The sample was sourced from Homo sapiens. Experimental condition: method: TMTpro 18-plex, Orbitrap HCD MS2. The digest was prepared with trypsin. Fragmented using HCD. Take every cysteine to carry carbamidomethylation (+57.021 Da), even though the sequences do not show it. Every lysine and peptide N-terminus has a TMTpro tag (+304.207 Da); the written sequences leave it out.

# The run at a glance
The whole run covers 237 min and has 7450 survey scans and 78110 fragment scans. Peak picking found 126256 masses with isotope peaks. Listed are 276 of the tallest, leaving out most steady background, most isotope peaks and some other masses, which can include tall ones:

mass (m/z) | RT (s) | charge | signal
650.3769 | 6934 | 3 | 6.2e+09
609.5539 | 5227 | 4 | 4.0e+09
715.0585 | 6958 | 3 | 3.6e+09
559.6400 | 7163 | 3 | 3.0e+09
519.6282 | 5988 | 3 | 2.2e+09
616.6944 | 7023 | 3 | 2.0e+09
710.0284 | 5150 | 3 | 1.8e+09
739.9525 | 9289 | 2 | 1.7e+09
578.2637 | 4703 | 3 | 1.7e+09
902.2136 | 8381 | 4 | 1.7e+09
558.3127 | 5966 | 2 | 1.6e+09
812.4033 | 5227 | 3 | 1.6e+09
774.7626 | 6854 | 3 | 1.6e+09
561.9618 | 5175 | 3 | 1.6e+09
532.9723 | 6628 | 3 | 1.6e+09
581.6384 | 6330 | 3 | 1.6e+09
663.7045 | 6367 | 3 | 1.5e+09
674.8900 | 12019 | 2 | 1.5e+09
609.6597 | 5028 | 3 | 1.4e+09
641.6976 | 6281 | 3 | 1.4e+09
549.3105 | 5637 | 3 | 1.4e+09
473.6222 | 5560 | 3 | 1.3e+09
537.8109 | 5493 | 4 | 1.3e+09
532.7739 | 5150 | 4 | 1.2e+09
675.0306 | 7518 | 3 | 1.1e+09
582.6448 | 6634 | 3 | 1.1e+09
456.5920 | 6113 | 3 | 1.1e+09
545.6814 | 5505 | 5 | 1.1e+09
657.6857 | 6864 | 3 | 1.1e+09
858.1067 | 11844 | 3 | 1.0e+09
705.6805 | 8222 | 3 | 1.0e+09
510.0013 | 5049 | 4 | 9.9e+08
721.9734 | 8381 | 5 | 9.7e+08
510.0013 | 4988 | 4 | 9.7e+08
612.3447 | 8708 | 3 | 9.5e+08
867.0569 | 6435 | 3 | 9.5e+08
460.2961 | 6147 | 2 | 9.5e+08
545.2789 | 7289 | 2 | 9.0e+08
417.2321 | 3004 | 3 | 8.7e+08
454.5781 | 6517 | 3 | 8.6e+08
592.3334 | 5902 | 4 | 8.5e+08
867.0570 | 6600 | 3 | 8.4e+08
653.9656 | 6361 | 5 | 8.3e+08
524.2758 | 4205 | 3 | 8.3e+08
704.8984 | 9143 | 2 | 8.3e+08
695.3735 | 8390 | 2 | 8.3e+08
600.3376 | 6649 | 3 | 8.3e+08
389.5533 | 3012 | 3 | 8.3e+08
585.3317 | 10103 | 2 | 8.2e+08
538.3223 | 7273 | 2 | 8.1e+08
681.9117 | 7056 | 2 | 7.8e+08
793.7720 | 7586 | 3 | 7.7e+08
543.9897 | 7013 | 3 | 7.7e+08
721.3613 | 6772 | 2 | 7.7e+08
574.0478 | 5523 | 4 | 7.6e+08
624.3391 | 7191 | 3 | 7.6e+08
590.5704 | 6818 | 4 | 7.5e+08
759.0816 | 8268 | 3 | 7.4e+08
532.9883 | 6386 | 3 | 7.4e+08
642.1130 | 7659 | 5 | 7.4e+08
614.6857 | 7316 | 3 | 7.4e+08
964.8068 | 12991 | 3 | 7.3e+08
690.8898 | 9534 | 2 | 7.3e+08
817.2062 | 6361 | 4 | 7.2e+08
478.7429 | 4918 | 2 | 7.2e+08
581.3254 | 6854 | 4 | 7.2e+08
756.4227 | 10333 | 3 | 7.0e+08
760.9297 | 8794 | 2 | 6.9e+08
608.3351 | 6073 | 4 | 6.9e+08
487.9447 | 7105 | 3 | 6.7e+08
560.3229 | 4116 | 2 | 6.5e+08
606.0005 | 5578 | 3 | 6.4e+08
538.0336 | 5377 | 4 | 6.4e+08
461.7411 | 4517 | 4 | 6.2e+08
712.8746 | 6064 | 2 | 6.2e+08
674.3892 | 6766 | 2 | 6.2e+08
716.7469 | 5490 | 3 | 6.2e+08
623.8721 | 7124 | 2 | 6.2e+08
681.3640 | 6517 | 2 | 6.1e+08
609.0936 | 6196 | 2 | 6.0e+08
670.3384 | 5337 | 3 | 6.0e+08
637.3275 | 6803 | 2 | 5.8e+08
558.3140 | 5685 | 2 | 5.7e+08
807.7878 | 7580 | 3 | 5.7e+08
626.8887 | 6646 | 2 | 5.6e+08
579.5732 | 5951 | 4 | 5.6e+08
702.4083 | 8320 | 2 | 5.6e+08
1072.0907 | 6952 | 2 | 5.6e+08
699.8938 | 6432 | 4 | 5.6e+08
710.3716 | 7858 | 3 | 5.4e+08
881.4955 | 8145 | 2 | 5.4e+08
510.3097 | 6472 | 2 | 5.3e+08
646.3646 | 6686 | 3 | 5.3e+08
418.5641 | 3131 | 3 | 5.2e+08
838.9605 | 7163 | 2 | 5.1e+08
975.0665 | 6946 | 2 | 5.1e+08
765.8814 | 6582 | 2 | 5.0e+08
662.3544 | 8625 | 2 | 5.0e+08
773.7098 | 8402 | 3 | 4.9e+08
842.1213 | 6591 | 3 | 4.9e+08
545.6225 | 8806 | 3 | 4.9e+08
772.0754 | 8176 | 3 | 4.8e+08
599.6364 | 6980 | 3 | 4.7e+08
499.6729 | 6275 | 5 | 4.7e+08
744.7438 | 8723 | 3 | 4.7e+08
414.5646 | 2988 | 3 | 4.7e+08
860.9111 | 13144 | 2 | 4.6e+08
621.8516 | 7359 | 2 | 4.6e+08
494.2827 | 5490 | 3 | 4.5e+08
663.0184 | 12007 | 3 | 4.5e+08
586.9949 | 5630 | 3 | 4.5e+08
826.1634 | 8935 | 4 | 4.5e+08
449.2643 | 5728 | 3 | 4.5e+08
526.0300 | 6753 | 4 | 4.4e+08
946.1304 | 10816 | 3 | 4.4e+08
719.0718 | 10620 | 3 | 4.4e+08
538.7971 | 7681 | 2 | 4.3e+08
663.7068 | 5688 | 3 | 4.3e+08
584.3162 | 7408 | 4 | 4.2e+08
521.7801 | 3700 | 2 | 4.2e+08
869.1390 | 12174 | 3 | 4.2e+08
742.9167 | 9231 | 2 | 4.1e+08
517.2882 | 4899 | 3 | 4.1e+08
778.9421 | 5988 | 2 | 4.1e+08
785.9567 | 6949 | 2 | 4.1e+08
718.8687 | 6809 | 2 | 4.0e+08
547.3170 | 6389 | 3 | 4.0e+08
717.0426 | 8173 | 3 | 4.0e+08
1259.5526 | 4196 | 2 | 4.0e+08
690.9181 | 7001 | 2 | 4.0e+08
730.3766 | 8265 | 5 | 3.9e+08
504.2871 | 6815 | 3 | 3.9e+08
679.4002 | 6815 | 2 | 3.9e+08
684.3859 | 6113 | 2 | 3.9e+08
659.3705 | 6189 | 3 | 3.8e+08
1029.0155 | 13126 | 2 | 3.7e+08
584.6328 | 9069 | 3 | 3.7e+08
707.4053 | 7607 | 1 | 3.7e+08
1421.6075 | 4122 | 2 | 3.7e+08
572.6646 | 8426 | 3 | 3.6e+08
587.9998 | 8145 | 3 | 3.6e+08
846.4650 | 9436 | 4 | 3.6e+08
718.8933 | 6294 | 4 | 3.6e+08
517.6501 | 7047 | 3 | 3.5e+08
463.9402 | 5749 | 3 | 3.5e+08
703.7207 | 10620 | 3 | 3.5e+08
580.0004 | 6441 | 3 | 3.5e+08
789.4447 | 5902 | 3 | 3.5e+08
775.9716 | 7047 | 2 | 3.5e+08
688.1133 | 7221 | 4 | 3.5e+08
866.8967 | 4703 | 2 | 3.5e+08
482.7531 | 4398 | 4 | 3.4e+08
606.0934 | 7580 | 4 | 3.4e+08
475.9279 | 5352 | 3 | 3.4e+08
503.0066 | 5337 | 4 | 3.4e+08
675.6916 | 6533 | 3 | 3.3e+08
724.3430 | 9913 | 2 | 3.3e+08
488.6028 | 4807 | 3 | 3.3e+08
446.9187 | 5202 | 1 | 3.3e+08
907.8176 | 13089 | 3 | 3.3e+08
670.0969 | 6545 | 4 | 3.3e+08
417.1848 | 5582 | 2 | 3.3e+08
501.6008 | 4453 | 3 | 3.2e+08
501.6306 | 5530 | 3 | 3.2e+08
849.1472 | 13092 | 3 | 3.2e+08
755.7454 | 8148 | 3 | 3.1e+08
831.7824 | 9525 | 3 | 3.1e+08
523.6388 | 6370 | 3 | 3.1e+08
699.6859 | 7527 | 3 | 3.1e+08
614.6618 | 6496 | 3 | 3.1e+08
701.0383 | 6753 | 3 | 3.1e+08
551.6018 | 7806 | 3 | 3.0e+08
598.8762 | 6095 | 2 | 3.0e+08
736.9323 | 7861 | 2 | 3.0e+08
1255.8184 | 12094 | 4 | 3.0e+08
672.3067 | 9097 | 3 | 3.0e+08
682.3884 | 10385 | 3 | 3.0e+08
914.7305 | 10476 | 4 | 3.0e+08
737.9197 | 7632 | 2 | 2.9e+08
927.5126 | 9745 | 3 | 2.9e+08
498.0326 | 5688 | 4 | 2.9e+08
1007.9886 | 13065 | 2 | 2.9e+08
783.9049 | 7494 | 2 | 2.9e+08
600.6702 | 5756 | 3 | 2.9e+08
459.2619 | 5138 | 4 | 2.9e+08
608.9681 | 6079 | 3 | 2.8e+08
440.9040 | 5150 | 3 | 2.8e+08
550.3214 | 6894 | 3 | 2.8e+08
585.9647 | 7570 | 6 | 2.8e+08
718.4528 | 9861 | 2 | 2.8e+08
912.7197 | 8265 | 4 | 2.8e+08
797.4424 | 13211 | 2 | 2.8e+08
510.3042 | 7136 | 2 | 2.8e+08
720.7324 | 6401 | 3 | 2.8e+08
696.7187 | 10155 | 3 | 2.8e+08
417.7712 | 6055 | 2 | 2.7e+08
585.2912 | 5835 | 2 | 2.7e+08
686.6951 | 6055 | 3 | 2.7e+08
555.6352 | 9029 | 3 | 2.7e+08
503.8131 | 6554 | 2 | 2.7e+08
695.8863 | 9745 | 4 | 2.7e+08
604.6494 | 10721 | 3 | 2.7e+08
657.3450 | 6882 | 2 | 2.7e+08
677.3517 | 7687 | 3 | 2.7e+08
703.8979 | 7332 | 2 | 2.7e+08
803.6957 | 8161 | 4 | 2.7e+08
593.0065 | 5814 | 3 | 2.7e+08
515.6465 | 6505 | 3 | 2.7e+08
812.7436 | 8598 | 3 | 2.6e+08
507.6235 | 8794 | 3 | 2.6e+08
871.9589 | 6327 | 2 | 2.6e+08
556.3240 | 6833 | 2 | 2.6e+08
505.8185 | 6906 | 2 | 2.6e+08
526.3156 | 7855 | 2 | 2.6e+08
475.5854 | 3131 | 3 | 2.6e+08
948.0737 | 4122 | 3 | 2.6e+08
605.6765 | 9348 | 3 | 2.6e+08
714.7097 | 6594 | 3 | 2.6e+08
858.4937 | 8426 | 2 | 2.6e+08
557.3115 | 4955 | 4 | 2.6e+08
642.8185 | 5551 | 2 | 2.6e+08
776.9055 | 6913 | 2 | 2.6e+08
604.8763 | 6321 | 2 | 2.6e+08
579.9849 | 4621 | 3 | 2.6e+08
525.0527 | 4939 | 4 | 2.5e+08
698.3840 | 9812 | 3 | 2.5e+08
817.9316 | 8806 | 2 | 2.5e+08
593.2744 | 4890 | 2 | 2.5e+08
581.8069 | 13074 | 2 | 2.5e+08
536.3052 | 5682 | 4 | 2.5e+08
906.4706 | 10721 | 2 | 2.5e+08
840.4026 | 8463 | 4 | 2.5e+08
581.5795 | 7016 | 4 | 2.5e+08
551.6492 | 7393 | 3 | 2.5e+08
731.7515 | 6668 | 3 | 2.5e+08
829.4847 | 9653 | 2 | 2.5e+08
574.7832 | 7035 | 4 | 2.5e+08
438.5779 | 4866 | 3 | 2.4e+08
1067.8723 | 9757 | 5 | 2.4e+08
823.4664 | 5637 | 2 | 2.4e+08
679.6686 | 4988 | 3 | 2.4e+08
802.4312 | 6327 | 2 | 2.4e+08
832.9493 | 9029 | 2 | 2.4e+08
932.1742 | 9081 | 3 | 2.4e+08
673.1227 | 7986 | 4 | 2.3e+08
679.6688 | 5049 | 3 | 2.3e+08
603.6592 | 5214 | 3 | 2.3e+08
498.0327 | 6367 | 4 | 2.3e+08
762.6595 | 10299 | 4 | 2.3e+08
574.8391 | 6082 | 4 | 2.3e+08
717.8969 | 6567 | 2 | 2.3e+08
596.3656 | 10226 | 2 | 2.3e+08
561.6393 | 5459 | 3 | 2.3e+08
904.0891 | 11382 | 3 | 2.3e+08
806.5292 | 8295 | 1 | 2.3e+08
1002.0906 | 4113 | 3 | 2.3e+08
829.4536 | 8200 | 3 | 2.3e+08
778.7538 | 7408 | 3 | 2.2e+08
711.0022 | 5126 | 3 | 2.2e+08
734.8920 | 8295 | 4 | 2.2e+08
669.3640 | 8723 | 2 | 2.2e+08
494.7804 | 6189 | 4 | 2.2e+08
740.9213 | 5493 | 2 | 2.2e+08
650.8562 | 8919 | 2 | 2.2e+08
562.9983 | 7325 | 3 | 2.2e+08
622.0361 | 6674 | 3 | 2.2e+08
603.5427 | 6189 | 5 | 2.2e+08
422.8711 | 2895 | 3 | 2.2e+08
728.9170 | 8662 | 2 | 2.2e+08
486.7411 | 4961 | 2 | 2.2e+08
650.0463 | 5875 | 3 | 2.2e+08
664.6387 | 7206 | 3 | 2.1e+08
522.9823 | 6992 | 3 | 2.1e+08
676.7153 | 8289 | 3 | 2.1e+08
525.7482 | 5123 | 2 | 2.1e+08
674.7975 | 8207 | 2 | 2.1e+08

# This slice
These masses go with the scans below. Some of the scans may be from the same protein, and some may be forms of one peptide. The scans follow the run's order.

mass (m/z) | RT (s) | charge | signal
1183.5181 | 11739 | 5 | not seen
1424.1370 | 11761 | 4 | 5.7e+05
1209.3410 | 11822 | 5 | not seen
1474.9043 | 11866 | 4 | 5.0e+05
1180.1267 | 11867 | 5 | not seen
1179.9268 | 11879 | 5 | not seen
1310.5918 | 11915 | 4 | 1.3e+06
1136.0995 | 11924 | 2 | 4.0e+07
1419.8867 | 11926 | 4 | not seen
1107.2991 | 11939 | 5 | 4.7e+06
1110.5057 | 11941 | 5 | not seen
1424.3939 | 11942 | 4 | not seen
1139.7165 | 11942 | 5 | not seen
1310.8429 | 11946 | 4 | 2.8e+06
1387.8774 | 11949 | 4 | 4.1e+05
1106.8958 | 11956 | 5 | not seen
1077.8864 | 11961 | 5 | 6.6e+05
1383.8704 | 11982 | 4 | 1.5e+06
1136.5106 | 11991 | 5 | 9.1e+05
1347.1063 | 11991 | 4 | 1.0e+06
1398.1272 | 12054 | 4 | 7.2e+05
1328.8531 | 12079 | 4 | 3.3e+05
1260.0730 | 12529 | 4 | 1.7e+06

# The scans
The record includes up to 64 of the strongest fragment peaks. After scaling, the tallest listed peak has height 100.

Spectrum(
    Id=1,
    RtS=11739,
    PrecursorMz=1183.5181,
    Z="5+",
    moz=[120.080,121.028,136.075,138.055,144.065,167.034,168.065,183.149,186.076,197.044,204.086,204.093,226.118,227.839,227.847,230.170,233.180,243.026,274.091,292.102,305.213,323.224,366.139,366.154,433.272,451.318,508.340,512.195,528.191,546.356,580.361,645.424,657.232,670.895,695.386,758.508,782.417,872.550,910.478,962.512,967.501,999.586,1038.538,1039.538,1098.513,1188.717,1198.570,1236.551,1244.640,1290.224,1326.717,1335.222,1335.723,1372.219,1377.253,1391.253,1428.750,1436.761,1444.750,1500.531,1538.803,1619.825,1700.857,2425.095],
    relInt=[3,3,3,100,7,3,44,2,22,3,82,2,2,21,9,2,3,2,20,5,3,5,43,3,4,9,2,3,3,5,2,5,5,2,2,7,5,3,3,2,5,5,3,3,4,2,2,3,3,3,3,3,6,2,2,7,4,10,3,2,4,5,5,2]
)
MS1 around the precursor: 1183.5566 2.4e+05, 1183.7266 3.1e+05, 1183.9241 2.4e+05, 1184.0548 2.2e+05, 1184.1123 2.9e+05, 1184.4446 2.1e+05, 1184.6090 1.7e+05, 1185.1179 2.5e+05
Suggested sequence: QLVLN[Glycan:HexNAc6Hex8Fuc1NeuAc2]LTGNTLCAGGASDEK via the M+1 peak (90%)
Identified fragments: 138.055: oxonium HexNAc fragment | 204.086: oxonium HexNAc | 168.065: oxonium HexNAc-2H2O | 366.139: oxonium HexHexNAc | 186.076: oxonium HexNAc-H2O | 274.091: oxonium NeuAc-H2O | 1436.761: Y1²⁺ | 451.318: y1 | 758.508: b4 | 144.065: oxonium HexNAc fragment | 1335.723: Y0²⁺ M+1 | 782.417: y4 | 645.424: b3 | 967.501: y7 | 292.102: oxonium NeuAc | 657.232: oxonium HexHexNAcNeuAc | 546.356: b2 | 433.272: b1 | 1335.222: Y0²⁺ | 305.213: intact tag | 872.550: b5 | 910.478: y6 | 528.191: oxonium Hex2HexNAc | 1039.538: y8 M+1 | 512.195: oxonium HexHexNAcFuc | 1038.538: y8 | 695.386: y3 | 1198.570: y9 | 580.361: y2

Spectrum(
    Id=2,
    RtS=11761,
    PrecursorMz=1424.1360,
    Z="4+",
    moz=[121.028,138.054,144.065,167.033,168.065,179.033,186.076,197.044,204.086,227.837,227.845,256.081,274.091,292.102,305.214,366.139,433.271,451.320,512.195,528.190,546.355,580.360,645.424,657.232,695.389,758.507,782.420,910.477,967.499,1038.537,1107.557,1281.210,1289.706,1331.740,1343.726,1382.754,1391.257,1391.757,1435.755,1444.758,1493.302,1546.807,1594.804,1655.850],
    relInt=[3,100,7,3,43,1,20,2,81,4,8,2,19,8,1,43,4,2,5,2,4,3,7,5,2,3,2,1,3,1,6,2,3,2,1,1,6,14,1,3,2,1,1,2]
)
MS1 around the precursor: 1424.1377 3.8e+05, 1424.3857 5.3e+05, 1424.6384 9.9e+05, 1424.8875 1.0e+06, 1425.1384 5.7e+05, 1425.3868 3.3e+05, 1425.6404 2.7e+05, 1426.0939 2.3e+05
Suggested sequence: unknown

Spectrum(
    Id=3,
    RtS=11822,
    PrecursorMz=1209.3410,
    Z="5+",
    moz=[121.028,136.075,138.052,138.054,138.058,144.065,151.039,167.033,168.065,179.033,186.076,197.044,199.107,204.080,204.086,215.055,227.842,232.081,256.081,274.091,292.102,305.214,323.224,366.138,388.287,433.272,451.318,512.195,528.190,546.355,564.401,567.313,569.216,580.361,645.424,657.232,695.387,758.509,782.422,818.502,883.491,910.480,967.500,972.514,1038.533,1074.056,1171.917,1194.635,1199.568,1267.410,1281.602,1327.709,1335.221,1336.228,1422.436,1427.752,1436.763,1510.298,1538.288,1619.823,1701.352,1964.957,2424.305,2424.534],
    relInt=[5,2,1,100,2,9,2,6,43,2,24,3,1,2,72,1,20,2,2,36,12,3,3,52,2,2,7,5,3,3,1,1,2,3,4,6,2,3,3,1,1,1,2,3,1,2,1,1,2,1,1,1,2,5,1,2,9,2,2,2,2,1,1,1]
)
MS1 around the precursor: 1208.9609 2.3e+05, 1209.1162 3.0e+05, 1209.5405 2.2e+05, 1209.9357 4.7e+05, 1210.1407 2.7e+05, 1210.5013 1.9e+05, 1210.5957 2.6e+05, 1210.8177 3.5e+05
Suggested sequence: QLVLN[Glycan:HexNAc6Hex7Fuc1NeuAc3]LTGNTLCAGGASDEK via the M+1 peak (90%)
Identified fragments: 138.054: oxonium HexNAc fragment | 204.086: oxonium HexNAc | 366.138: oxonium HexHexNAc | 168.065: oxonium HexNAc-2H2O | 274.091: oxonium NeuAc-H2O | 186.076: oxonium HexNAc-H2O | 292.102: oxonium NeuAc | 1436.763: Y1²⁺ | 144.065: oxonium HexNAc fragment | 451.318: y1 | 657.232: oxonium HexHexNAcNeuAc | 512.195: oxonium HexHexNAcFuc | 645.424: b3 | 580.361: y2 | 528.190: oxonium Hex2HexNAc | 546.355: b2 | 758.509: b4 | 782.422: y4 | 305.214: intact tag | 967.500: y7 | 1335.221: Y0²⁺ | 695.387: y3 | 433.272: b1 | 1538.288: Y2²⁺ | 910.480: y6 | 1038.533: y8

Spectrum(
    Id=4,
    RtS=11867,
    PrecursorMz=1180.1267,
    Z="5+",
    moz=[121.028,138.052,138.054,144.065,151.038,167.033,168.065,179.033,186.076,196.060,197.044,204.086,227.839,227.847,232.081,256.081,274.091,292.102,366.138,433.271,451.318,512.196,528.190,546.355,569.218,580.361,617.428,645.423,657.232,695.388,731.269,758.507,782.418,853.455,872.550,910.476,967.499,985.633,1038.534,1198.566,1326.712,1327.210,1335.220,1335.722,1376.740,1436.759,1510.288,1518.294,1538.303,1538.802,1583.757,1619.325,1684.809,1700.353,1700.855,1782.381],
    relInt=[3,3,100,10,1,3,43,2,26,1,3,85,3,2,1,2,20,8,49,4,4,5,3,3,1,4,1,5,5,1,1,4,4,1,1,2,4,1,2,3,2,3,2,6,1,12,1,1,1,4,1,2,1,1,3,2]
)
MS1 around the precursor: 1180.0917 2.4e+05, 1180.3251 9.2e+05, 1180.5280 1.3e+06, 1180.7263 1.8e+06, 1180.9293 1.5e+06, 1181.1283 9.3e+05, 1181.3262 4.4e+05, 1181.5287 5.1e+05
Suggested sequence: QLVLNLTGNTLCAGGASDEK, glycosylated (about 3227 Da of glycan, composition uncertain) (90%)
Identified fragments: 138.054: oxonium HexNAc fragment | 204.086: oxonium HexNAc | 366.138: oxonium HexHexNAc | 168.065: oxonium HexNAc-2H2O | 186.076: oxonium HexNAc-H2O | 274.091: oxonium NeuAc-H2O | 1436.759: Y1²⁺ | 144.065: oxonium HexNAc fragment | 292.102: oxonium NeuAc | 1335.722: Y0²⁺ M+1 | 512.196: oxonium HexHexNAcFuc | 645.423: b3 | 657.232: oxonium HexHexNAcNeuAc | 451.318: y1 | 967.499: y7 | 433.271: b1 | 1538.802: Y2²⁺ M+1 | 758.507: b4 | 782.418: y4 | 580.361: y2 | 546.355: b2 | 1198.566: y9 | 1700.855: Y4²⁺ M+1 | 528.190: oxonium Hex2HexNAc | 1038.534: y8 | 1335.220: Y0²⁺ | 910.476: y6 | 1619.325: Y3²⁺ | 1583.757: y13 | 695.388: y3 | 1538.303: Y2²⁺ | 853.455: y5 | 1700.353: Y4²⁺ | 985.633: b6 | 1684.809: y14 | 617.428: a3 | 872.550: b5

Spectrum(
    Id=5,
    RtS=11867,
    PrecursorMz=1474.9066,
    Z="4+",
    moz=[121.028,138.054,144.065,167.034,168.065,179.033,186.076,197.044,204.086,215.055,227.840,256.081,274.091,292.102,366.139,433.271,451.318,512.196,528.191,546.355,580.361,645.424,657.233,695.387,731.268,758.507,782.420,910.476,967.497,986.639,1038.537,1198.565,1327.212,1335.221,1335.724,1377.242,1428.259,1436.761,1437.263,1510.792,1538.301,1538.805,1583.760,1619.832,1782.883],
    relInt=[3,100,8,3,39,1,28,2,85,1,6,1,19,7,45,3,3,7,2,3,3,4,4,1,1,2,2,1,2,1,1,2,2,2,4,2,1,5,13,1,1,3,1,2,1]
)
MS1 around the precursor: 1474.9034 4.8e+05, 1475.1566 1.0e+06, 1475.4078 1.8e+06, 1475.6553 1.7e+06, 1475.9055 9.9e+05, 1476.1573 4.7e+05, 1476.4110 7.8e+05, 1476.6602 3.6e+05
Suggested sequence: QLVLNLTGNTLCAGGASDEK carrying about 3227 Da of N-glycan of unsettled composition (90%)
Identified fragments: 138.054: oxonium HexNAc fragment | 204.086: oxonium HexNAc | 366.139: oxonium HexHexNAc | 168.065: oxonium HexNAc-2H2O | 186.076: oxonium HexNAc-H2O | 274.091: oxonium NeuAc-H2O | 1437.263: Y1²⁺ M+1 | 144.065: oxonium HexNAc fragment | 292.102: oxonium NeuAc | 512.196: oxonium HexHexNAcFuc | 1436.761: Y1²⁺ | 657.233: oxonium HexHexNAcNeuAc | 1335.724: Y0²⁺ M+1 | 645.424: b3 | 580.361: y2 | 546.355: b2 | 451.318: y1 | 433.271: b1 | 1538.805: Y2²⁺ M+1 | 528.191: oxonium Hex2HexNAc | 758.507: b4 | 967.497: y7 | 1198.565: y9 | 782.420: y4 | 1335.221: Y0²⁺ | 910.476: y6 | 1538.301: Y2²⁺ | 695.387: y3 | 1038.537: y8 | 1583.760: y13

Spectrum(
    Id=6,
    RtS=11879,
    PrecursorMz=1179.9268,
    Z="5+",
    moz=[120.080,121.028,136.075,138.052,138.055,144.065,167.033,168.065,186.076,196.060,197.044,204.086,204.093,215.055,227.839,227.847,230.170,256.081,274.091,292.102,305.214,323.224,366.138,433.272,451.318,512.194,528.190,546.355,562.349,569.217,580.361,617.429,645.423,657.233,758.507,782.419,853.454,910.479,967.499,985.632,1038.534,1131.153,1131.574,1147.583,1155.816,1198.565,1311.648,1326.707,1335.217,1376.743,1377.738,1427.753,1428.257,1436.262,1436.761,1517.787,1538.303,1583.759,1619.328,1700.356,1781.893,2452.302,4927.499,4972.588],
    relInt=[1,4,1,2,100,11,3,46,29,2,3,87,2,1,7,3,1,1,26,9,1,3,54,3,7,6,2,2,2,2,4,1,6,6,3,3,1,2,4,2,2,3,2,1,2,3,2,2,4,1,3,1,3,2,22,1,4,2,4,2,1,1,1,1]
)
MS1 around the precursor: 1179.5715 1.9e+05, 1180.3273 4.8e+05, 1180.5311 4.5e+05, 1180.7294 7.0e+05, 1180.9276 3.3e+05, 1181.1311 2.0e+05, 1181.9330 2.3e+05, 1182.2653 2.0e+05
Suggested sequence: QLVLNLTGNTLCAGGASDEK, glycosylated (about 3226 Da of glycan, composition uncertain) (90%)
Identified fragments: 138.055: oxonium HexNAc fragment | 204.086: oxonium HexNAc | 366.138: oxonium HexHexNAc | 168.065: oxonium HexNAc-2H2O | 186.076: oxonium HexNAc-H2O | 274.091: oxonium NeuAc-H2O | 1436.761: Y1²⁺ | 144.065: oxonium HexNAc fragment | 292.102: oxonium NeuAc | 451.318: y1 | 657.233: oxonium HexHexNAcNeuAc | 645.423: b3 | 1335.217: Y0²⁺ | 580.361: y2 | 1538.303: Y2²⁺ | 967.499: y7 | 1619.328: Y3²⁺ | 782.419: y4 | 758.507: b4 | 433.272: b1 | 1198.565: y9 | 546.355: b2 | 910.479: y6 | 1583.759: y13 | 528.190: oxonium Hex2HexNAc | 1038.534: y8 | 1700.356: Y4²⁺ | 985.632: b6 | 562.349: y2-H2O | 1311.648: y10 | 305.214: intact tag | 853.454: y5 | 617.429: a3

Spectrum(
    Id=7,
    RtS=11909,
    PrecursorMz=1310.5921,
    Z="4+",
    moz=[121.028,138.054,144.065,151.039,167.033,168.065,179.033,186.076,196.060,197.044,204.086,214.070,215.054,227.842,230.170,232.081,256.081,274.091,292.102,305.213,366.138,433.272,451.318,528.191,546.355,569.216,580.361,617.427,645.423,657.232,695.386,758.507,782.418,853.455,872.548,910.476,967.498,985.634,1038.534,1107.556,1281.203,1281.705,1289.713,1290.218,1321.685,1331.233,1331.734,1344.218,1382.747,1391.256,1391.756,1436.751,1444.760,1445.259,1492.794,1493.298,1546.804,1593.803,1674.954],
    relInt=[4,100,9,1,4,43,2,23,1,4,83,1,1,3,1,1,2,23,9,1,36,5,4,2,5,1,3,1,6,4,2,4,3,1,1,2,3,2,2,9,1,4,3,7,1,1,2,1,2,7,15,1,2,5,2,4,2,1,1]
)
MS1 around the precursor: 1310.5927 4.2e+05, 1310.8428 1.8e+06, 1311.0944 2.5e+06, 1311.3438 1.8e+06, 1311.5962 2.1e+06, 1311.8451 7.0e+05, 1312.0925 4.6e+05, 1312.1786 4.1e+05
Suggested sequence: unidentified

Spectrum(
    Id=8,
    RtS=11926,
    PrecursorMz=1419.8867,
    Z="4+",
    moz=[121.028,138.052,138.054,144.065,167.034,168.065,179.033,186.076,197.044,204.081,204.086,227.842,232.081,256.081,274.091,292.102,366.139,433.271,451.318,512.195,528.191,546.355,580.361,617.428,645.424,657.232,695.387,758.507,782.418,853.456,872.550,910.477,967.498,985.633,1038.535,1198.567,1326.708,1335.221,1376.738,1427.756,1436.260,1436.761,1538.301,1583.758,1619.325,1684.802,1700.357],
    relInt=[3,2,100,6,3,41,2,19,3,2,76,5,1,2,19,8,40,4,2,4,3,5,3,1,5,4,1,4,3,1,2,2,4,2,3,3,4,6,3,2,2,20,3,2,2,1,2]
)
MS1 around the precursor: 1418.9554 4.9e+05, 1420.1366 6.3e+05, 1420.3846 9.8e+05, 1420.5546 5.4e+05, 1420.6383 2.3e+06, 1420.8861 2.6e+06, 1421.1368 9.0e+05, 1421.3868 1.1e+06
Suggested sequence: QLVLN[Glycan:HexNAc5Hex6Fuc1NeuAc3]LTGNTLCAGGASDEK (90%)
Identified fragments: 138.054: oxonium HexNAc fragment | 204.086: oxonium HexNAc | 168.065: oxonium HexNAc-2H2O | 366.139: oxonium HexHexNAc | 1436.761: Y1²⁺ | 186.076: oxonium HexNAc-H2O | 274.091: oxonium NeuAc-H2O | 292.102: oxonium NeuAc | 144.065: oxonium HexNAc fragment | 1335.221: Y0²⁺ | 645.424: b3 | 546.355: b2 | 657.232: oxonium HexHexNAcNeuAc | 512.195: oxonium HexHexNAcFuc | 433.271: b1 | 758.507: b4 | 967.498: y7 | 1538.301: Y2²⁺ | 1038.535: y8 | 580.361: y2 | 1198.567: y9 | 782.418: y4 | 528.191: oxonium Hex2HexNAc | 451.318: y1 | 1619.325: Y3²⁺ | 1583.758: y13 | 1700.357: Y4²⁺ | 910.477: y6 | 985.633: b6 | 872.550: b5 | 695.387: y3 | 1684.802: y14 | 853.456: y5 | 617.428: a3

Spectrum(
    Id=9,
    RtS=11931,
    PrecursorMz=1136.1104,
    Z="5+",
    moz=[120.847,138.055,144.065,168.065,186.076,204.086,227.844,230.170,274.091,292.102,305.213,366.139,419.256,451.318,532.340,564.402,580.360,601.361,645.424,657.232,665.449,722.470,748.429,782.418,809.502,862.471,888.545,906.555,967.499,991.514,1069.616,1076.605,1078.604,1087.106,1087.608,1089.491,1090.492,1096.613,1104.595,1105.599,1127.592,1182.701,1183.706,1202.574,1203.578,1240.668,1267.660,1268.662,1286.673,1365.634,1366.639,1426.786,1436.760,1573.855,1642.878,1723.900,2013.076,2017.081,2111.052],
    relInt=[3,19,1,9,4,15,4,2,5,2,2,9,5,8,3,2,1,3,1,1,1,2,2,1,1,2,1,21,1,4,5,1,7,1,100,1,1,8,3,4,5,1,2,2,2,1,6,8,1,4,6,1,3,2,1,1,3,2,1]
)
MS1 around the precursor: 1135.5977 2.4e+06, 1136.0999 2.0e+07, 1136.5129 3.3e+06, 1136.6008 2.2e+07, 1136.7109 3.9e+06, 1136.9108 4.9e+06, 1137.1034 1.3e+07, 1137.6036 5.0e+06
Suggested sequence: no reliable match

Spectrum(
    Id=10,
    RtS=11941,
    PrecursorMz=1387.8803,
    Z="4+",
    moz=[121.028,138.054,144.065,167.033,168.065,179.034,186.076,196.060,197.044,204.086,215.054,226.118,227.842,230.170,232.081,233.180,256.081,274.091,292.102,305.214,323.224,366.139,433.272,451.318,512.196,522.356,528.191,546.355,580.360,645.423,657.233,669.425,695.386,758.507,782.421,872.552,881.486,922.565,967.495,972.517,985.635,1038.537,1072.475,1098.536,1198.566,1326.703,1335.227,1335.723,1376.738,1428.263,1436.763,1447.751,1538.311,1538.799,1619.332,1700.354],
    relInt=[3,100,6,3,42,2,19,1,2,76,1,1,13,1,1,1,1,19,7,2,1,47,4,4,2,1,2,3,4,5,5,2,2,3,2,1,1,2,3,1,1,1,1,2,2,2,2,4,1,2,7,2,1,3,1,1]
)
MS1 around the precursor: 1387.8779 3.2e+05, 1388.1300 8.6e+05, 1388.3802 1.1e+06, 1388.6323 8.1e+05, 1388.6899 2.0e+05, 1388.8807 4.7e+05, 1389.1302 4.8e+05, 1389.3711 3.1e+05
Suggested sequence: QLVLN[Glycan:HexNAc5Hex7Fuc1NeuAc2]LTGNTLCAGGASDEK via the M+1 peak (90%)
Identified fragments: 138.054: oxonium HexNAc fragment | 204.086: oxonium HexNAc | 366.139: oxonium HexHexNAc | 168.065: oxonium HexNAc-2H2O | 186.076: oxonium HexNAc-H2O | 274.091: oxonium NeuAc-H2O | 292.102: oxonium NeuAc | 1436.763: Y1²⁺ | 144.065: oxonium HexNAc fragment | 645.423: b3 | 657.233: oxonium HexHexNAcNeuAc | 451.318: y1 | 1335.723: Y0²⁺ M+1 | 580.360: y2 | 433.272: b1 | 758.507: b4 | 967.495: y7 | 1538.799: Y2²⁺ M+1 | 546.355: b2 | 512.196: oxonium HexHexNAcFuc | 782.421: y4 | 528.191: oxonium Hex2HexNAc | 1198.566: y9 | 305.214: intact tag | 1335.227: Y0²⁺ | 695.386: y3 | 1038.537: y8 | 872.552: b5 | 1619.332: Y3²⁺ | 1700.354: Y4²⁺ | 985.635: b6 | 1538.311: Y2²⁺

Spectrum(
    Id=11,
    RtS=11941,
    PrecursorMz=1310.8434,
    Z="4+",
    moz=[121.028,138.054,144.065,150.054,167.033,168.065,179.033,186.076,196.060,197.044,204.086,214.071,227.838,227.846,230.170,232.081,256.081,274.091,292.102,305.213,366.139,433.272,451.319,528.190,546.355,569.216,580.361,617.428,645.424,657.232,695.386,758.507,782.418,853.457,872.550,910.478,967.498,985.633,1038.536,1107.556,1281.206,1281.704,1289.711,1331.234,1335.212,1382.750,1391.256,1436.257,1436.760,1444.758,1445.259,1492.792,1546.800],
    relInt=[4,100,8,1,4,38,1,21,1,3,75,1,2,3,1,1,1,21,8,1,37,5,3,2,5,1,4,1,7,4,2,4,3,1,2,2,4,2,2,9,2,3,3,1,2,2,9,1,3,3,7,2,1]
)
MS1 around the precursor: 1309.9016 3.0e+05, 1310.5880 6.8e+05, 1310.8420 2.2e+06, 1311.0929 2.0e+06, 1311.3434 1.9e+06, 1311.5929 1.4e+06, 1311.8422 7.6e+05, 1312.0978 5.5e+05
Suggested sequence: QLVLN[Glycan:HexNAc5Hex6NeuAc2]LTGNTLCAGGASDEK via the M+1 peak (90%)
Identified fragments: 138.054: oxonium HexNAc fragment | 204.086: oxonium HexNAc | 168.065: oxonium HexNAc-2H2O | 366.139: oxonium HexHexNAc | 274.091: oxonium NeuAc-H2O | 186.076: oxonium HexNAc-H2O | 144.065: oxonium HexNAc fragment | 292.102: oxonium NeuAc | 645.424: b3 | 546.355: b2 | 433.272: b1 | 758.507: b4 | 657.232: oxonium HexHexNAcNeuAc | 967.498: y7 | 580.361: y2 | 451.319: y1 | 1436.760: Y1²⁺ | 782.418: y4 | 910.478: y6 | 1038.536: y8 | 985.633: b6 | 528.190: oxonium Hex2HexNAc | 872.550: b5 | 695.386: y3 | 1335.212: Y0²⁺ | 305.213: intact tag | 853.457: y5 | 617.428: a3

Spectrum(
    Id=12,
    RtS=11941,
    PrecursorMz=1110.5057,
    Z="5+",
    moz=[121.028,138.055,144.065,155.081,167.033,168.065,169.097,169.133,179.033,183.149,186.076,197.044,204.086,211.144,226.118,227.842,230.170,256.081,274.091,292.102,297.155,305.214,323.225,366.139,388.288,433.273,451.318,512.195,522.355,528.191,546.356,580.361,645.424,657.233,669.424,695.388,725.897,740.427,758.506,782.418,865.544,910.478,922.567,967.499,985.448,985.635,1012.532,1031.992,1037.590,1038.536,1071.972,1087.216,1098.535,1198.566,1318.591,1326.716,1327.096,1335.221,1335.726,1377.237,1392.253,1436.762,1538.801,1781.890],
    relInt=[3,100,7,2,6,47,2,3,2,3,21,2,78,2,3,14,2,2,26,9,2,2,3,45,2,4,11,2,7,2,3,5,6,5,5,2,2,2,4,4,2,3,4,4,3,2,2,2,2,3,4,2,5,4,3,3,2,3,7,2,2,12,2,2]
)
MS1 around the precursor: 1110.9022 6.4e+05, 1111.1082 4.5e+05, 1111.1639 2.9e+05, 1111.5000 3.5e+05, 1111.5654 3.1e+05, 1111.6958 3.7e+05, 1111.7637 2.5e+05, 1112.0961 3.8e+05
Suggested sequence: QLVLN[Glycan:HexNAc5Hex7Fuc1NeuAc2]LTGNTLCAGGASDEK via the M+1 peak (90%)
Identified fragments: 138.055: oxonium HexNAc fragment | 204.086: oxonium HexNAc | 168.065: oxonium HexNAc-2H2O | 366.139: oxonium HexHexNAc | 274.091: oxonium NeuAc-H2O | 186.076: oxonium HexNAc-H2O | 1436.762: Y1²⁺ | 451.318: y1 | 292.102: oxonium NeuAc | 144.065: oxonium HexNAc fragment | 1335.726: Y0²⁺ M+1 | 645.424: b3 | 580.361: y2 | 657.233: oxonium HexHexNAcNeuAc | 433.273: b1 | 758.506: b4 | 967.499: y7 | 782.418: y4 | 1198.566: y9 | 910.478: y6 | 546.356: b2 | 1335.221: Y0²⁺ | 1038.536: y8 | 305.214: intact tag | 512.195: oxonium HexHexNAcFuc | 695.388: y3 | 985.635: b6 | 528.191: oxonium Hex2HexNAc

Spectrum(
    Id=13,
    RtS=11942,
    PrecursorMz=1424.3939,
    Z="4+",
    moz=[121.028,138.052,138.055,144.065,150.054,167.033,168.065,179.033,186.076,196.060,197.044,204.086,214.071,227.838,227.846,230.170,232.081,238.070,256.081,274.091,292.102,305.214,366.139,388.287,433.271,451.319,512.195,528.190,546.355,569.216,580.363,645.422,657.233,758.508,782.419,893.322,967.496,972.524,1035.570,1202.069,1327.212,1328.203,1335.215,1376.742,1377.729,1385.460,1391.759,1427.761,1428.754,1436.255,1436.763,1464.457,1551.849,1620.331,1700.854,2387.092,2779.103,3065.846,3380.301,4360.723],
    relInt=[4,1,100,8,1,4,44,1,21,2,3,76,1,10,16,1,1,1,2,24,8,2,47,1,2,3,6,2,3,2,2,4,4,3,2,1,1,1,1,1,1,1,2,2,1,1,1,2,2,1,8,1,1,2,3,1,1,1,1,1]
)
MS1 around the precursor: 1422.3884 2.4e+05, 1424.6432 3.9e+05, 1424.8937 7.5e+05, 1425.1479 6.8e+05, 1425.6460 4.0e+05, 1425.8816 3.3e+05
Suggested sequence: QLVLNLTGNTLCAGGASDEK carrying about 3024 Da of N-glycan of unsettled composition, taking the precursor as the M+1 isotope peak (90%)
Identified fragments: 138.055: oxonium HexNAc fragment | 204.086: oxonium HexNAc | 366.139: oxonium HexHexNAc | 168.065: oxonium HexNAc-2H2O | 274.091: oxonium NeuAc-H2O | 186.076: oxonium HexNAc-H2O | 292.102: oxonium NeuAc | 1436.763: Y1²⁺ | 144.065: oxonium HexNAc fragment | 512.195: oxonium HexHexNAcFuc | 657.233: oxonium HexHexNAcNeuAc | 645.422: b3 | 451.319: y1 | 546.355: b2 | 758.508: b4 | 528.190: oxonium Hex2HexNAc | 305.214: intact tag | 782.419: y4 | 1335.215: Y0²⁺ | 580.363: y2 | 433.271: b1 | 967.496: y7

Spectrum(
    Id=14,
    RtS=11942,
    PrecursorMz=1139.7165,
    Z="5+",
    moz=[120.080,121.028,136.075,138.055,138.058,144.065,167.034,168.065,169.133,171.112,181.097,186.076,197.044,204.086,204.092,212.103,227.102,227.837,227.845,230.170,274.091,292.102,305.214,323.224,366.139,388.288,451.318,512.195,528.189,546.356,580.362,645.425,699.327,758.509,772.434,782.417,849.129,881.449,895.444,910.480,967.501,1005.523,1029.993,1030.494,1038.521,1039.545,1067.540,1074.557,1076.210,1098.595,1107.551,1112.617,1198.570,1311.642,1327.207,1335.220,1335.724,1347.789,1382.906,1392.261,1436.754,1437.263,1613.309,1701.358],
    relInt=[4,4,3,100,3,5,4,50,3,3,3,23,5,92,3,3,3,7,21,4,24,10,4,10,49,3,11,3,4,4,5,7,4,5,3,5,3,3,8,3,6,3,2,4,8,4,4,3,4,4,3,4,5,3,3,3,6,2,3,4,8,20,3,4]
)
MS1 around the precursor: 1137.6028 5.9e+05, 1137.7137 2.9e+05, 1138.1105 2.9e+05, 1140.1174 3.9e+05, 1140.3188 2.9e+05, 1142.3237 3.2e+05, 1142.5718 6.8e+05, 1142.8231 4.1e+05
Suggested sequence: QLVLNLTGNTLCAGGASDEK plus an N-glycan near 3024 Da; its composition is open, taking the precursor as the M+1 isotope peak (90%)
Identified fragments: 138.055: oxonium HexNAc fragment | 204.086: oxonium HexNAc | 168.065: oxonium HexNAc-2H2O | 366.139: oxonium HexHexNAc | 274.091: oxonium NeuAc-H2O | 186.076: oxonium HexNAc-H2O | 1437.263: Y1²⁺ M+1 | 451.318: y1 | 292.102: oxonium NeuAc | 1436.754: Y1²⁺ | 645.425: b3 | 967.501: y7 | 1335.724: Y0²⁺ M+1 | 782.417: y4 | 144.065: oxonium HexNAc fragment | 1198.570: y9 | 758.509: b4 | 580.362: y2 | 305.214: intact tag | 528.189: oxonium Hex2HexNAc | 546.356: b2 | 512.195: oxonium HexHexNAcFuc | 910.480: y6 | 1335.220: Y0²⁺ | 1074.557: Y2+Fuc³⁺ | 1311.642: y10

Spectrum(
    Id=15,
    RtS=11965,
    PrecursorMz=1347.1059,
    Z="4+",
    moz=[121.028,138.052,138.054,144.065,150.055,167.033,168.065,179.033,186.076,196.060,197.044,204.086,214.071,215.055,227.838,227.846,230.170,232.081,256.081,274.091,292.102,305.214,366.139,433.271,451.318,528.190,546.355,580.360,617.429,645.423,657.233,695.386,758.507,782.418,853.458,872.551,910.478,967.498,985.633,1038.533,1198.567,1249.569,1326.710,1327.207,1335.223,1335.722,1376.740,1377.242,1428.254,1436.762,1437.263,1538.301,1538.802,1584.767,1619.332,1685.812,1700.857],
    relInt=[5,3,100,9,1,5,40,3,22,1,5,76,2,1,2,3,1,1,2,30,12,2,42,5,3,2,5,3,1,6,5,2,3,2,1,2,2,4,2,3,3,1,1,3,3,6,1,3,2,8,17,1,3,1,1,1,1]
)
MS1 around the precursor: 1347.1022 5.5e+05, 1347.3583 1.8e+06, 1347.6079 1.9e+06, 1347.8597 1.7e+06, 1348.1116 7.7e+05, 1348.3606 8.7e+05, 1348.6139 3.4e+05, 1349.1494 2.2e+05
Suggested sequence: QLVLNLTGNTLCAGGASDEK plus an N-glycan near 2716 Da; its composition is open (90%)
Identified fragments: 138.054: oxonium HexNAc fragment | 204.086: oxonium HexNAc | 366.139: oxonium HexHexNAc | 168.065: oxonium HexNAc-2H2O | 274.091: oxonium NeuAc-H2O | 186.076: oxonium HexNAc-H2O | 1437.263: Y1²⁺ M+1 | 292.102: oxonium NeuAc | 144.065: oxonium HexNAc fragment | 1436.762: Y1²⁺ | 1335.722: Y0²⁺ M+1 | 645.423: b3 | 546.355: b2 | 657.233: oxonium HexHexNAcNeuAc | 433.271: b1 | 967.498: y7 | 451.318: y1 | 1198.567: y9 | 758.507: b4 | 1538.802: Y2²⁺ M+1 | 580.360: y2 | 1335.223: Y0²⁺ | 1038.533: y8 | 782.418: y4 | 695.386: y3 | 528.190: oxonium Hex2HexNAc | 305.214: intact tag | 985.633: b6 | 872.551: b5 | 910.478: y6 | 1538.301: Y2²⁺ | 1619.332: Y3²⁺ | 617.429: a3 | 853.458: y5

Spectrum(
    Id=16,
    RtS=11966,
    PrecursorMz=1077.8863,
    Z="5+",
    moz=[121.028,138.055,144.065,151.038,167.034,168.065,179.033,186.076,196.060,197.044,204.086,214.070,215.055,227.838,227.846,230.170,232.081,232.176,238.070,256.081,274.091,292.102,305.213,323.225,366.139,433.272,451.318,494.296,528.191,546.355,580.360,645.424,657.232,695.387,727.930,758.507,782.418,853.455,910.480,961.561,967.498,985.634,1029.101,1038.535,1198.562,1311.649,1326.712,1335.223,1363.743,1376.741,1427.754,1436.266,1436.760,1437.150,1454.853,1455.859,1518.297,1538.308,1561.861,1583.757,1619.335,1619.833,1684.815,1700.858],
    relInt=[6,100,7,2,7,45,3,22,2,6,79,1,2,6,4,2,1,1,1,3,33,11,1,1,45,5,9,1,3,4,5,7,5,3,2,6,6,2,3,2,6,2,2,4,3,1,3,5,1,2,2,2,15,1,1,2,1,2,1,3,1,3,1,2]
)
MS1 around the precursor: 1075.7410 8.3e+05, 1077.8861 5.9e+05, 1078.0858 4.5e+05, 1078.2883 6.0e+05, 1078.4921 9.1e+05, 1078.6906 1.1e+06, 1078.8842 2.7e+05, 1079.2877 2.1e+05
Suggested sequence: QLVLNLTGNTLCAGGASDEK plus an N-glycan near 2716 Da; its composition is open (90%)
Identified fragments: 138.055: oxonium HexNAc fragment | 204.086: oxonium HexNAc | 366.139: oxonium HexHexNAc | 168.065: oxonium HexNAc-2H2O | 274.091: oxonium NeuAc-H2O | 186.076: oxonium HexNAc-H2O | 1436.760: Y1²⁺ | 292.102: oxonium NeuAc | 451.318: y1 | 645.424: b3 | 144.065: oxonium HexNAc fragment | 782.418: y4 | 967.498: y7 | 758.507: b4 | 1335.223: Y0²⁺ | 580.360: y2 | 433.272: b1 | 657.232: oxonium HexHexNAcNeuAc | 546.355: b2 | 1038.535: y8 | 695.387: y3 | 910.480: y6 | 528.191: oxonium Hex2HexNAc | 1619.833: Y3²⁺ M+1 | 1198.562: y9 | 1583.757: y13 | 985.634: b6 | 1538.308: Y2²⁺ | 853.455: y5 | 1455.859: b11-NH3 M+1 | 305.213: intact tag | 1454.853: b11-NH3 | 1311.649: y10 | 1619.335: Y3²⁺ | 1684.815: y14

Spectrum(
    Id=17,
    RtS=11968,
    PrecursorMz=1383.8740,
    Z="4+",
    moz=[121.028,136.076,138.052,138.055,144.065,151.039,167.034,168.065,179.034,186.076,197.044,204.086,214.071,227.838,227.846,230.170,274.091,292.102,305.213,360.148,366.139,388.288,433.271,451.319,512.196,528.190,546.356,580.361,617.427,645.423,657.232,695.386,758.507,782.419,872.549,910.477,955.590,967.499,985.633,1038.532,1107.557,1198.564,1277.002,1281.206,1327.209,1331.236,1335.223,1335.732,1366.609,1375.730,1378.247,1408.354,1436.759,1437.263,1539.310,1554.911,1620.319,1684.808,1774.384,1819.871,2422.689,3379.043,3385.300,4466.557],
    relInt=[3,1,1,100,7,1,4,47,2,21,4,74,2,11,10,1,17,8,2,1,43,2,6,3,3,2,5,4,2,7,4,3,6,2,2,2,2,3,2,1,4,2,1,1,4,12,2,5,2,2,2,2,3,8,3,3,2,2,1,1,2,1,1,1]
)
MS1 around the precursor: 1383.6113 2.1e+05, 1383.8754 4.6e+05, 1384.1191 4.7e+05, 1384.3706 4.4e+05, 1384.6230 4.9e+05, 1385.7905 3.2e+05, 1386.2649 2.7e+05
Suggested sequence: QLVLNLTGNTLCAGGASDEK plus an N-glycan near 2862 Da; its composition is open, taking the precursor as the M+1 isotope peak (90%)
Identified fragments: 138.055: oxonium HexNAc fragment | 204.086: oxonium HexNAc | 168.065: oxonium HexNAc-2H2O | 366.139: oxonium HexHexNAc | 186.076: oxonium HexNAc-H2O | 274.091: oxonium NeuAc-H2O | 1437.263: Y1²⁺ M+1 | 292.102: oxonium NeuAc | 645.423: b3 | 144.065: oxonium HexNAc fragment | 433.271: b1 | 758.507: b4 | 1335.732: Y0²⁺ M+1 | 546.356: b2 | 580.361: y2 | 657.232: oxonium HexHexNAcNeuAc | 512.196: oxonium HexHexNAcFuc | 451.319: y1 | 967.499: y7 | 695.386: y3 | 1436.759: Y1²⁺ | 528.190: oxonium Hex2HexNAc | 872.549: b5 | 782.419: y4 | 305.213: intact tag | 1198.564: y9 | 617.427: a3 | 985.633: b6 | 1335.223: Y0²⁺ | 1684.808: y14 | 910.477: y6 | 1038.532: y8

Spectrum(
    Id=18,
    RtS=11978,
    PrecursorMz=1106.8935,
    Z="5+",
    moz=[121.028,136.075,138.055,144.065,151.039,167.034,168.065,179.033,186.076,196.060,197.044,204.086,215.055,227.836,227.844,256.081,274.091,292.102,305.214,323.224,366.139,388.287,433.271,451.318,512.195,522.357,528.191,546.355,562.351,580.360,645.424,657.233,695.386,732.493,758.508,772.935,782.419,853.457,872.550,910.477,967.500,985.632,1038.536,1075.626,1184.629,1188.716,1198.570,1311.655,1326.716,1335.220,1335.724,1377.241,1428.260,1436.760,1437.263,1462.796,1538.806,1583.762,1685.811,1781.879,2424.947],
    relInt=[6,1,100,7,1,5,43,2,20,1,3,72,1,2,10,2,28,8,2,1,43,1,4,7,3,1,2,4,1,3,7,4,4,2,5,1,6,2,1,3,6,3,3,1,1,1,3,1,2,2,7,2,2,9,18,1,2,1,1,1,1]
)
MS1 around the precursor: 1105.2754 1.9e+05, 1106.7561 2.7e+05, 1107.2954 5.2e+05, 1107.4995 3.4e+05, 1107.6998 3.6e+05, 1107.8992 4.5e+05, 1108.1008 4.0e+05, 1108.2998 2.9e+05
Suggested sequence: QLVLNLTGNTLCAGGASDEK plus an N-glycan near 2861 Da; its composition is open (90%)
Identified fragments: 138.055: oxonium HexNAc fragment | 204.086: oxonium HexNAc | 168.065: oxonium HexNAc-2H2O | 366.139: oxonium HexHexNAc | 274.091: oxonium NeuAc-H2O | 186.076: oxonium HexNAc-H2O | 1437.263: Y1²⁺ M+1 | 1436.760: Y1²⁺ | 292.102: oxonium NeuAc | 144.065: oxonium HexNAc fragment | 645.424: b3 | 451.318: y1 | 782.419: y4 | 967.500: y7 | 758.508: b4 | 657.233: oxonium HexHexNAcNeuAc | 546.355: b2 | 433.271: b1 | 695.386: y3 | 580.360: y2 | 1038.536: y8 | 1198.570: y9 | 985.632: b6 | 910.477: y6 | 528.191: oxonium Hex2HexNAc | 305.214: intact tag | 1335.220: Y0²⁺ | 853.457: y5 | 1311.655: y10 | 562.351: y2-H2O | 872.550: b5 | 1583.762: y13

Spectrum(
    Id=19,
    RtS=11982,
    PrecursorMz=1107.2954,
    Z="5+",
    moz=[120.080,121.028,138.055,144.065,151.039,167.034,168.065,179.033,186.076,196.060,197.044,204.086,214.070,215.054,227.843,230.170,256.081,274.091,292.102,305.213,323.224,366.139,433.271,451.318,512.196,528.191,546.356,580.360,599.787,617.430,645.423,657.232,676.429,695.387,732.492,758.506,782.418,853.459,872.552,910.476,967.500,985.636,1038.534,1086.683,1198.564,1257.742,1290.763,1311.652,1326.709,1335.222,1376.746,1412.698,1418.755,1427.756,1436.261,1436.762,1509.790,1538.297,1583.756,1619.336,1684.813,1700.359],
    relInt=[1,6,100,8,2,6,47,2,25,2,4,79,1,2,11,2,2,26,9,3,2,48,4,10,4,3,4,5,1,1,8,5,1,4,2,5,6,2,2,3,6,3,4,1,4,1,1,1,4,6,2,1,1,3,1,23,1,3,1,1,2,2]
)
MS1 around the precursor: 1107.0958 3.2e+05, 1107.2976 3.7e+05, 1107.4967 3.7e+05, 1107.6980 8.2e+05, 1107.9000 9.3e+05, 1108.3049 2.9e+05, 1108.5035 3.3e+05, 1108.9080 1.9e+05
Suggested sequence: QLVLNLTGNTLCAGGASDEK plus an N-glycan near 2862 Da; its composition is open, taking the precursor as the M+1 isotope peak (90%)
Identified fragments: 138.055: oxonium HexNAc fragment | 204.086: oxonium HexNAc | 366.139: oxonium HexHexNAc | 168.065: oxonium HexNAc-2H2O | 274.091: oxonium NeuAc-H2O | 186.076: oxonium HexNAc-H2O | 1436.762: Y1²⁺ | 451.318: y1 | 292.102: oxonium NeuAc | 144.065: oxonium HexNAc fragment | 645.423: b3 | 1335.222: Y0²⁺ | 782.418: y4 | 967.500: y7 | 580.360: y2 | 758.506: b4 | 657.232: oxonium HexHexNAcNeuAc | 1198.564: y9 | 546.356: b2 | 433.271: b1 | 1038.534: y8 | 695.387: y3 | 512.196: oxonium HexHexNAcFuc | 528.191: oxonium Hex2HexNAc | 910.476: y6 | 305.213: intact tag | 985.636: b6 | 1538.297: Y2²⁺ | 872.552: b5 | 1700.359: Y4²⁺ | 1684.813: y14 | 853.459: y5 | 1412.698: y11 | 1509.790: Y1+Fuc²⁺ | 1619.336: Y3²⁺ | 1311.652: y10 | 599.787: y9²⁺ | 1583.756: y13 | 1086.683: b7 | 1257.742: b9 | 617.430: a3

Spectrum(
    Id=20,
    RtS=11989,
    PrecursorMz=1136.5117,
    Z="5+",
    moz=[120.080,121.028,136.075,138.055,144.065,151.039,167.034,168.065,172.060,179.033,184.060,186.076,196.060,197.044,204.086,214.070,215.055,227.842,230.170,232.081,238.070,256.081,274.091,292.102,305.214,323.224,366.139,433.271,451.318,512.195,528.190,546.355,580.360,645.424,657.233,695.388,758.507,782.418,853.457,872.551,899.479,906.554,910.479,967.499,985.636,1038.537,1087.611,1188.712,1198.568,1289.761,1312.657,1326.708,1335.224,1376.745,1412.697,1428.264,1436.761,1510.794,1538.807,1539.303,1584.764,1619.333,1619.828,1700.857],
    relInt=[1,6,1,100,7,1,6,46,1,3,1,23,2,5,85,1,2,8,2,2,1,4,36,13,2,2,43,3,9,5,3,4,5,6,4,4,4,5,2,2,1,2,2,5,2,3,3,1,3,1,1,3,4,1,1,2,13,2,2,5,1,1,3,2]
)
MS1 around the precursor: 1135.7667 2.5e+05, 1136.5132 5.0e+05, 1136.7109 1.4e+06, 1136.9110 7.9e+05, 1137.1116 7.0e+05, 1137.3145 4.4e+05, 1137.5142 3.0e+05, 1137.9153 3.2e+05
Suggested sequence: QLVLN[Glycan:HexNAc5Hex6Fuc1NeuAc3]LTGNTLCAGGASDEK via the M+2 peak (90%)
Identified fragments: 138.055: oxonium HexNAc fragment | 204.086: oxonium HexNAc | 168.065: oxonium HexNAc-2H2O | 366.139: oxonium HexHexNAc | 274.091: oxonium NeuAc-H2O | 186.076: oxonium HexNAc-H2O | 1436.761: Y1²⁺ | 292.102: oxonium NeuAc | 451.318: y1 | 144.065: oxonium HexNAc fragment | 645.424: b3 | 782.418: y4 | 512.195: oxonium HexHexNAcFuc | 967.499: y7 | 580.360: y2 | 546.355: b2 | 1335.224: Y0²⁺ | 657.233: oxonium HexHexNAcNeuAc | 758.507: b4 | 695.388: y3 | 1619.828: Y3²⁺ M+1 | 1198.568: y9 | 1038.537: y8 | 433.271: b1 | 528.190: oxonium Hex2HexNAc | 910.479: y6 | 985.636: b6 | 305.214: intact tag | 872.551: b5 | 853.457: y5 | 1619.333: Y3²⁺ | 1412.697: y11

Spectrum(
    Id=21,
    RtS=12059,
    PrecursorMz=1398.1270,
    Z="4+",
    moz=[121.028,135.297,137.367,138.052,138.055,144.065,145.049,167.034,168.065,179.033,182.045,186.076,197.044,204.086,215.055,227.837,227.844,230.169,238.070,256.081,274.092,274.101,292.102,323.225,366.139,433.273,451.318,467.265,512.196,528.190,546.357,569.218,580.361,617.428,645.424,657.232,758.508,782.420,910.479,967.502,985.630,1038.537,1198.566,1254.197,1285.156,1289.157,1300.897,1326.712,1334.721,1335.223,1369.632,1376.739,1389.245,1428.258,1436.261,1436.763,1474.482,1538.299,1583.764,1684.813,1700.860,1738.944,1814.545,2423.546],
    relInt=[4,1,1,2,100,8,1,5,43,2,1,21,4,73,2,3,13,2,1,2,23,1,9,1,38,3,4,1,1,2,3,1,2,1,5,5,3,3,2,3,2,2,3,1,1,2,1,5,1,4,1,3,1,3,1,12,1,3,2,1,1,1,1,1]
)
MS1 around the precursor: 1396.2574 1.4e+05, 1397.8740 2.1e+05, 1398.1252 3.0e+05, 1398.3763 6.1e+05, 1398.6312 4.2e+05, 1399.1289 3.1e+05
Suggested sequence: QLVLN[Glycan:HexNAc6Hex6Fuc1NeuAc2]LTGNTLCAGGASDEK via the M+1 peak (90%)
Identified fragments: 138.055: oxonium HexNAc fragment | 204.086: oxonium HexNAc | 168.065: oxonium HexNAc-2H2O | 366.139: oxonium HexHexNAc | 274.092: oxonium NeuAc-H2O | 186.076: oxonium HexNAc-H2O | 1436.763: Y1²⁺ | 292.102: oxonium NeuAc | 144.065: oxonium HexNAc fragment | 645.424: b3 | 657.232: oxonium HexHexNAcNeuAc | 451.318: y1 | 1335.223: Y0²⁺ | 1538.299: Y2²⁺ | 758.508: b4 | 546.357: b2 | 967.502: y7 | 1198.566: y9 | 782.420: y4 | 433.273: b1 | 580.361: y2 | 1038.537: y8 | 910.479: y6 | 528.190: oxonium Hex2HexNAc | 985.630: b6 | 1583.764: y13 | 274.101: internal ASD | 1684.813: y14 | 617.428: a3 | 512.196: oxonium HexHexNAcFuc

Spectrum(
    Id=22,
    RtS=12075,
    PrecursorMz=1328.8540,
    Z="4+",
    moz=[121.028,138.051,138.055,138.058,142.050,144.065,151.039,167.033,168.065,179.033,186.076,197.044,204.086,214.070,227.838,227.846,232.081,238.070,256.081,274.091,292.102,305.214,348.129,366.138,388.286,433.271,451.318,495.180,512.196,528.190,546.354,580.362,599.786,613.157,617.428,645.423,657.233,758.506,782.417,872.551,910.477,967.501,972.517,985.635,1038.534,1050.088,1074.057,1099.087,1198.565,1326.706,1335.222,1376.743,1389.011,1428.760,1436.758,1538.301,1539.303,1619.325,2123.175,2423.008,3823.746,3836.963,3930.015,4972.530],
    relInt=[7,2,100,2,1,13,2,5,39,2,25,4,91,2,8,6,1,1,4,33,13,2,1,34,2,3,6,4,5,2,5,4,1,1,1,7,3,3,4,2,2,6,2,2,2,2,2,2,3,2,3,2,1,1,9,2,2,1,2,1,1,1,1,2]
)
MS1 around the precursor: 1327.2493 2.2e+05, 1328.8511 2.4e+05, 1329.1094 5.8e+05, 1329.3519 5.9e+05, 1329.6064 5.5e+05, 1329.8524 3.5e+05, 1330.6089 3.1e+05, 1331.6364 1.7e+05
Suggested sequence: QLVLN[Glycan:HexNAc4Hex5Fuc1NeuAc3]LTGNTLCAGGASDEK via the M+1 peak (90%)
Identified fragments: 138.055: oxonium HexNAc fragment | 204.086: oxonium HexNAc | 168.065: oxonium HexNAc-2H2O | 366.138: oxonium HexHexNAc | 274.091: oxonium NeuAc-H2O | 186.076: oxonium HexNAc-H2O | 144.065: oxonium HexNAc fragment | 292.102: oxonium NeuAc | 1436.758: Y1²⁺ | 645.423: b3 | 967.501: y7 | 451.318: y1 | 546.354: b2 | 512.196: oxonium HexHexNAcFuc | 782.417: y4 | 580.362: y2 | 433.271: b1 | 758.506: b4 | 1335.222: Y0²⁺ | 657.233: oxonium HexHexNAcNeuAc | 1198.565: y9 | 528.190: oxonium Hex2HexNAc | 985.635: b6 | 1038.534: y8 | 305.214: intact tag | 910.477: y6 | 872.551: b5 | 1538.301: Y2²⁺ | 617.428: a3 | 599.786: y9²⁺ | 1619.325: Y3²⁺

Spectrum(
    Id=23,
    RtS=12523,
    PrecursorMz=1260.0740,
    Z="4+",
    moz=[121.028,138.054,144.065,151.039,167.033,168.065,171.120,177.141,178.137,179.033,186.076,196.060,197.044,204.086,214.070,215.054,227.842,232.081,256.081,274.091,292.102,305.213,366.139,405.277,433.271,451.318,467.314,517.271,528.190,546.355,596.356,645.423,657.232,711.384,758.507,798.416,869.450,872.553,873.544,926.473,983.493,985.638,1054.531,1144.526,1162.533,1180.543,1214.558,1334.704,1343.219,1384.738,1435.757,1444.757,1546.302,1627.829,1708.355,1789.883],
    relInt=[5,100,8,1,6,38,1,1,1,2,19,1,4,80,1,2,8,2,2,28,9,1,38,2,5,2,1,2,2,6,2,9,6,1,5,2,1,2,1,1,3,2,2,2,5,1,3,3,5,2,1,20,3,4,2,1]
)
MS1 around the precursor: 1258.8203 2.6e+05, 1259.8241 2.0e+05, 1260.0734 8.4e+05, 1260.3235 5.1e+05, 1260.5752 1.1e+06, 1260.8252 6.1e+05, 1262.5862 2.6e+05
Suggested sequence: not identified

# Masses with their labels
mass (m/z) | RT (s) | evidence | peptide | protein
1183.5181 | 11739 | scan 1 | QLVLN[Glycan:HexNAc6Hex8Fuc1NeuAc2]LTGNTLCAGGASDEK via the M+1 peak | PODXL
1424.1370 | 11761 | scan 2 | unknown | -
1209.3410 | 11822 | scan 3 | QLVLN[Glycan:HexNAc6Hex7Fuc1NeuAc3]LTGNTLCAGGASDEK via the M+1 peak | PODXL
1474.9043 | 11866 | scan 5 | QLVLNLTGNTLCAGGASDEK plus an N-glycan near 3227 Da; its composition is open | PODXL
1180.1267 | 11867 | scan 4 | QLVLNLTGNTLCAGGASDEK plus an N-glycan near 3227 Da; its composition is open | PODXL
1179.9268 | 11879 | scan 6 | QLVLNLTGNTLCAGGASDEK plus an N-glycan near 3226 Da; its composition is open | PODXL
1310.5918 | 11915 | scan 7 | unknown | -
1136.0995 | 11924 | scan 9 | unknown | -
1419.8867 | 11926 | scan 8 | QLVLN[Glycan:HexNAc5Hex6Fuc1NeuAc3]LTGNTLCAGGASDEK | PODXL
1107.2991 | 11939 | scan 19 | QLVLNLTGNTLCAGGASDEK carrying about 2862 Da of N-glycan of unsettled composition, taking the precursor as the M+1 isotope peak | PODXL
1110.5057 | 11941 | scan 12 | QLVLN[Glycan:HexNAc5Hex7Fuc1NeuAc2]LTGNTLCAGGASDEK via the M+1 peak | PODXL
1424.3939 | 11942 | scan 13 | QLVLNLTGNTLCAGGASDEK plus an N-glycan near 3024 Da; its composition is open, taking the precursor as the M+1 isotope peak | PODXL
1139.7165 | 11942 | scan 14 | QLVLNLTGNTLCAGGASDEK carrying about 3024 Da of N-glycan of unsettled composition, taking the precursor as the M+1 isotope peak | PODXL
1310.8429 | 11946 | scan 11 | QLVLN[Glycan:HexNAc5Hex6NeuAc2]LTGNTLCAGGASDEK via the M+1 peak | PODXL
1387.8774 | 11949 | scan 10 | QLVLN[Glycan:HexNAc5Hex7Fuc1NeuAc2]LTGNTLCAGGASDEK via the M+1 peak | PODXL
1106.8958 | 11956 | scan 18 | QLVLNLTGNTLCAGGASDEK, glycosylated (about 2861 Da of glycan, composition uncertain) | PODXL
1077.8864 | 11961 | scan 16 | QLVLNLTGNTLCAGGASDEK with an N-glycan of about 2716 Da, composition not settled | PODXL
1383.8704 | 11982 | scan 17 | QLVLNLTGNTLCAGGASDEK carrying about 2862 Da of N-glycan of unsettled composition, taking the precursor as the M+1 isotope peak | PODXL
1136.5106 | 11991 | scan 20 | QLVLN[Glycan:HexNAc5Hex6Fuc1NeuAc3]LTGNTLCAGGASDEK via the M+2 peak | PODXL
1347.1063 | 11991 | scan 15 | QLVLNLTGNTLCAGGASDEK with an N-glycan of about 2716 Da, composition not settled | PODXL
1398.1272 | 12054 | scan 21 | QLVLN[Glycan:HexNAc6Hex6Fuc1NeuAc2]LTGNTLCAGGASDEK via the M+1 peak | PODXL
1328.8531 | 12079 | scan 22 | QLVLN[Glycan:HexNAc4Hex5Fuc1NeuAc3]LTGNTLCAGGASDEK via the M+1 peak | PODXL
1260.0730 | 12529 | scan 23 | unknown | -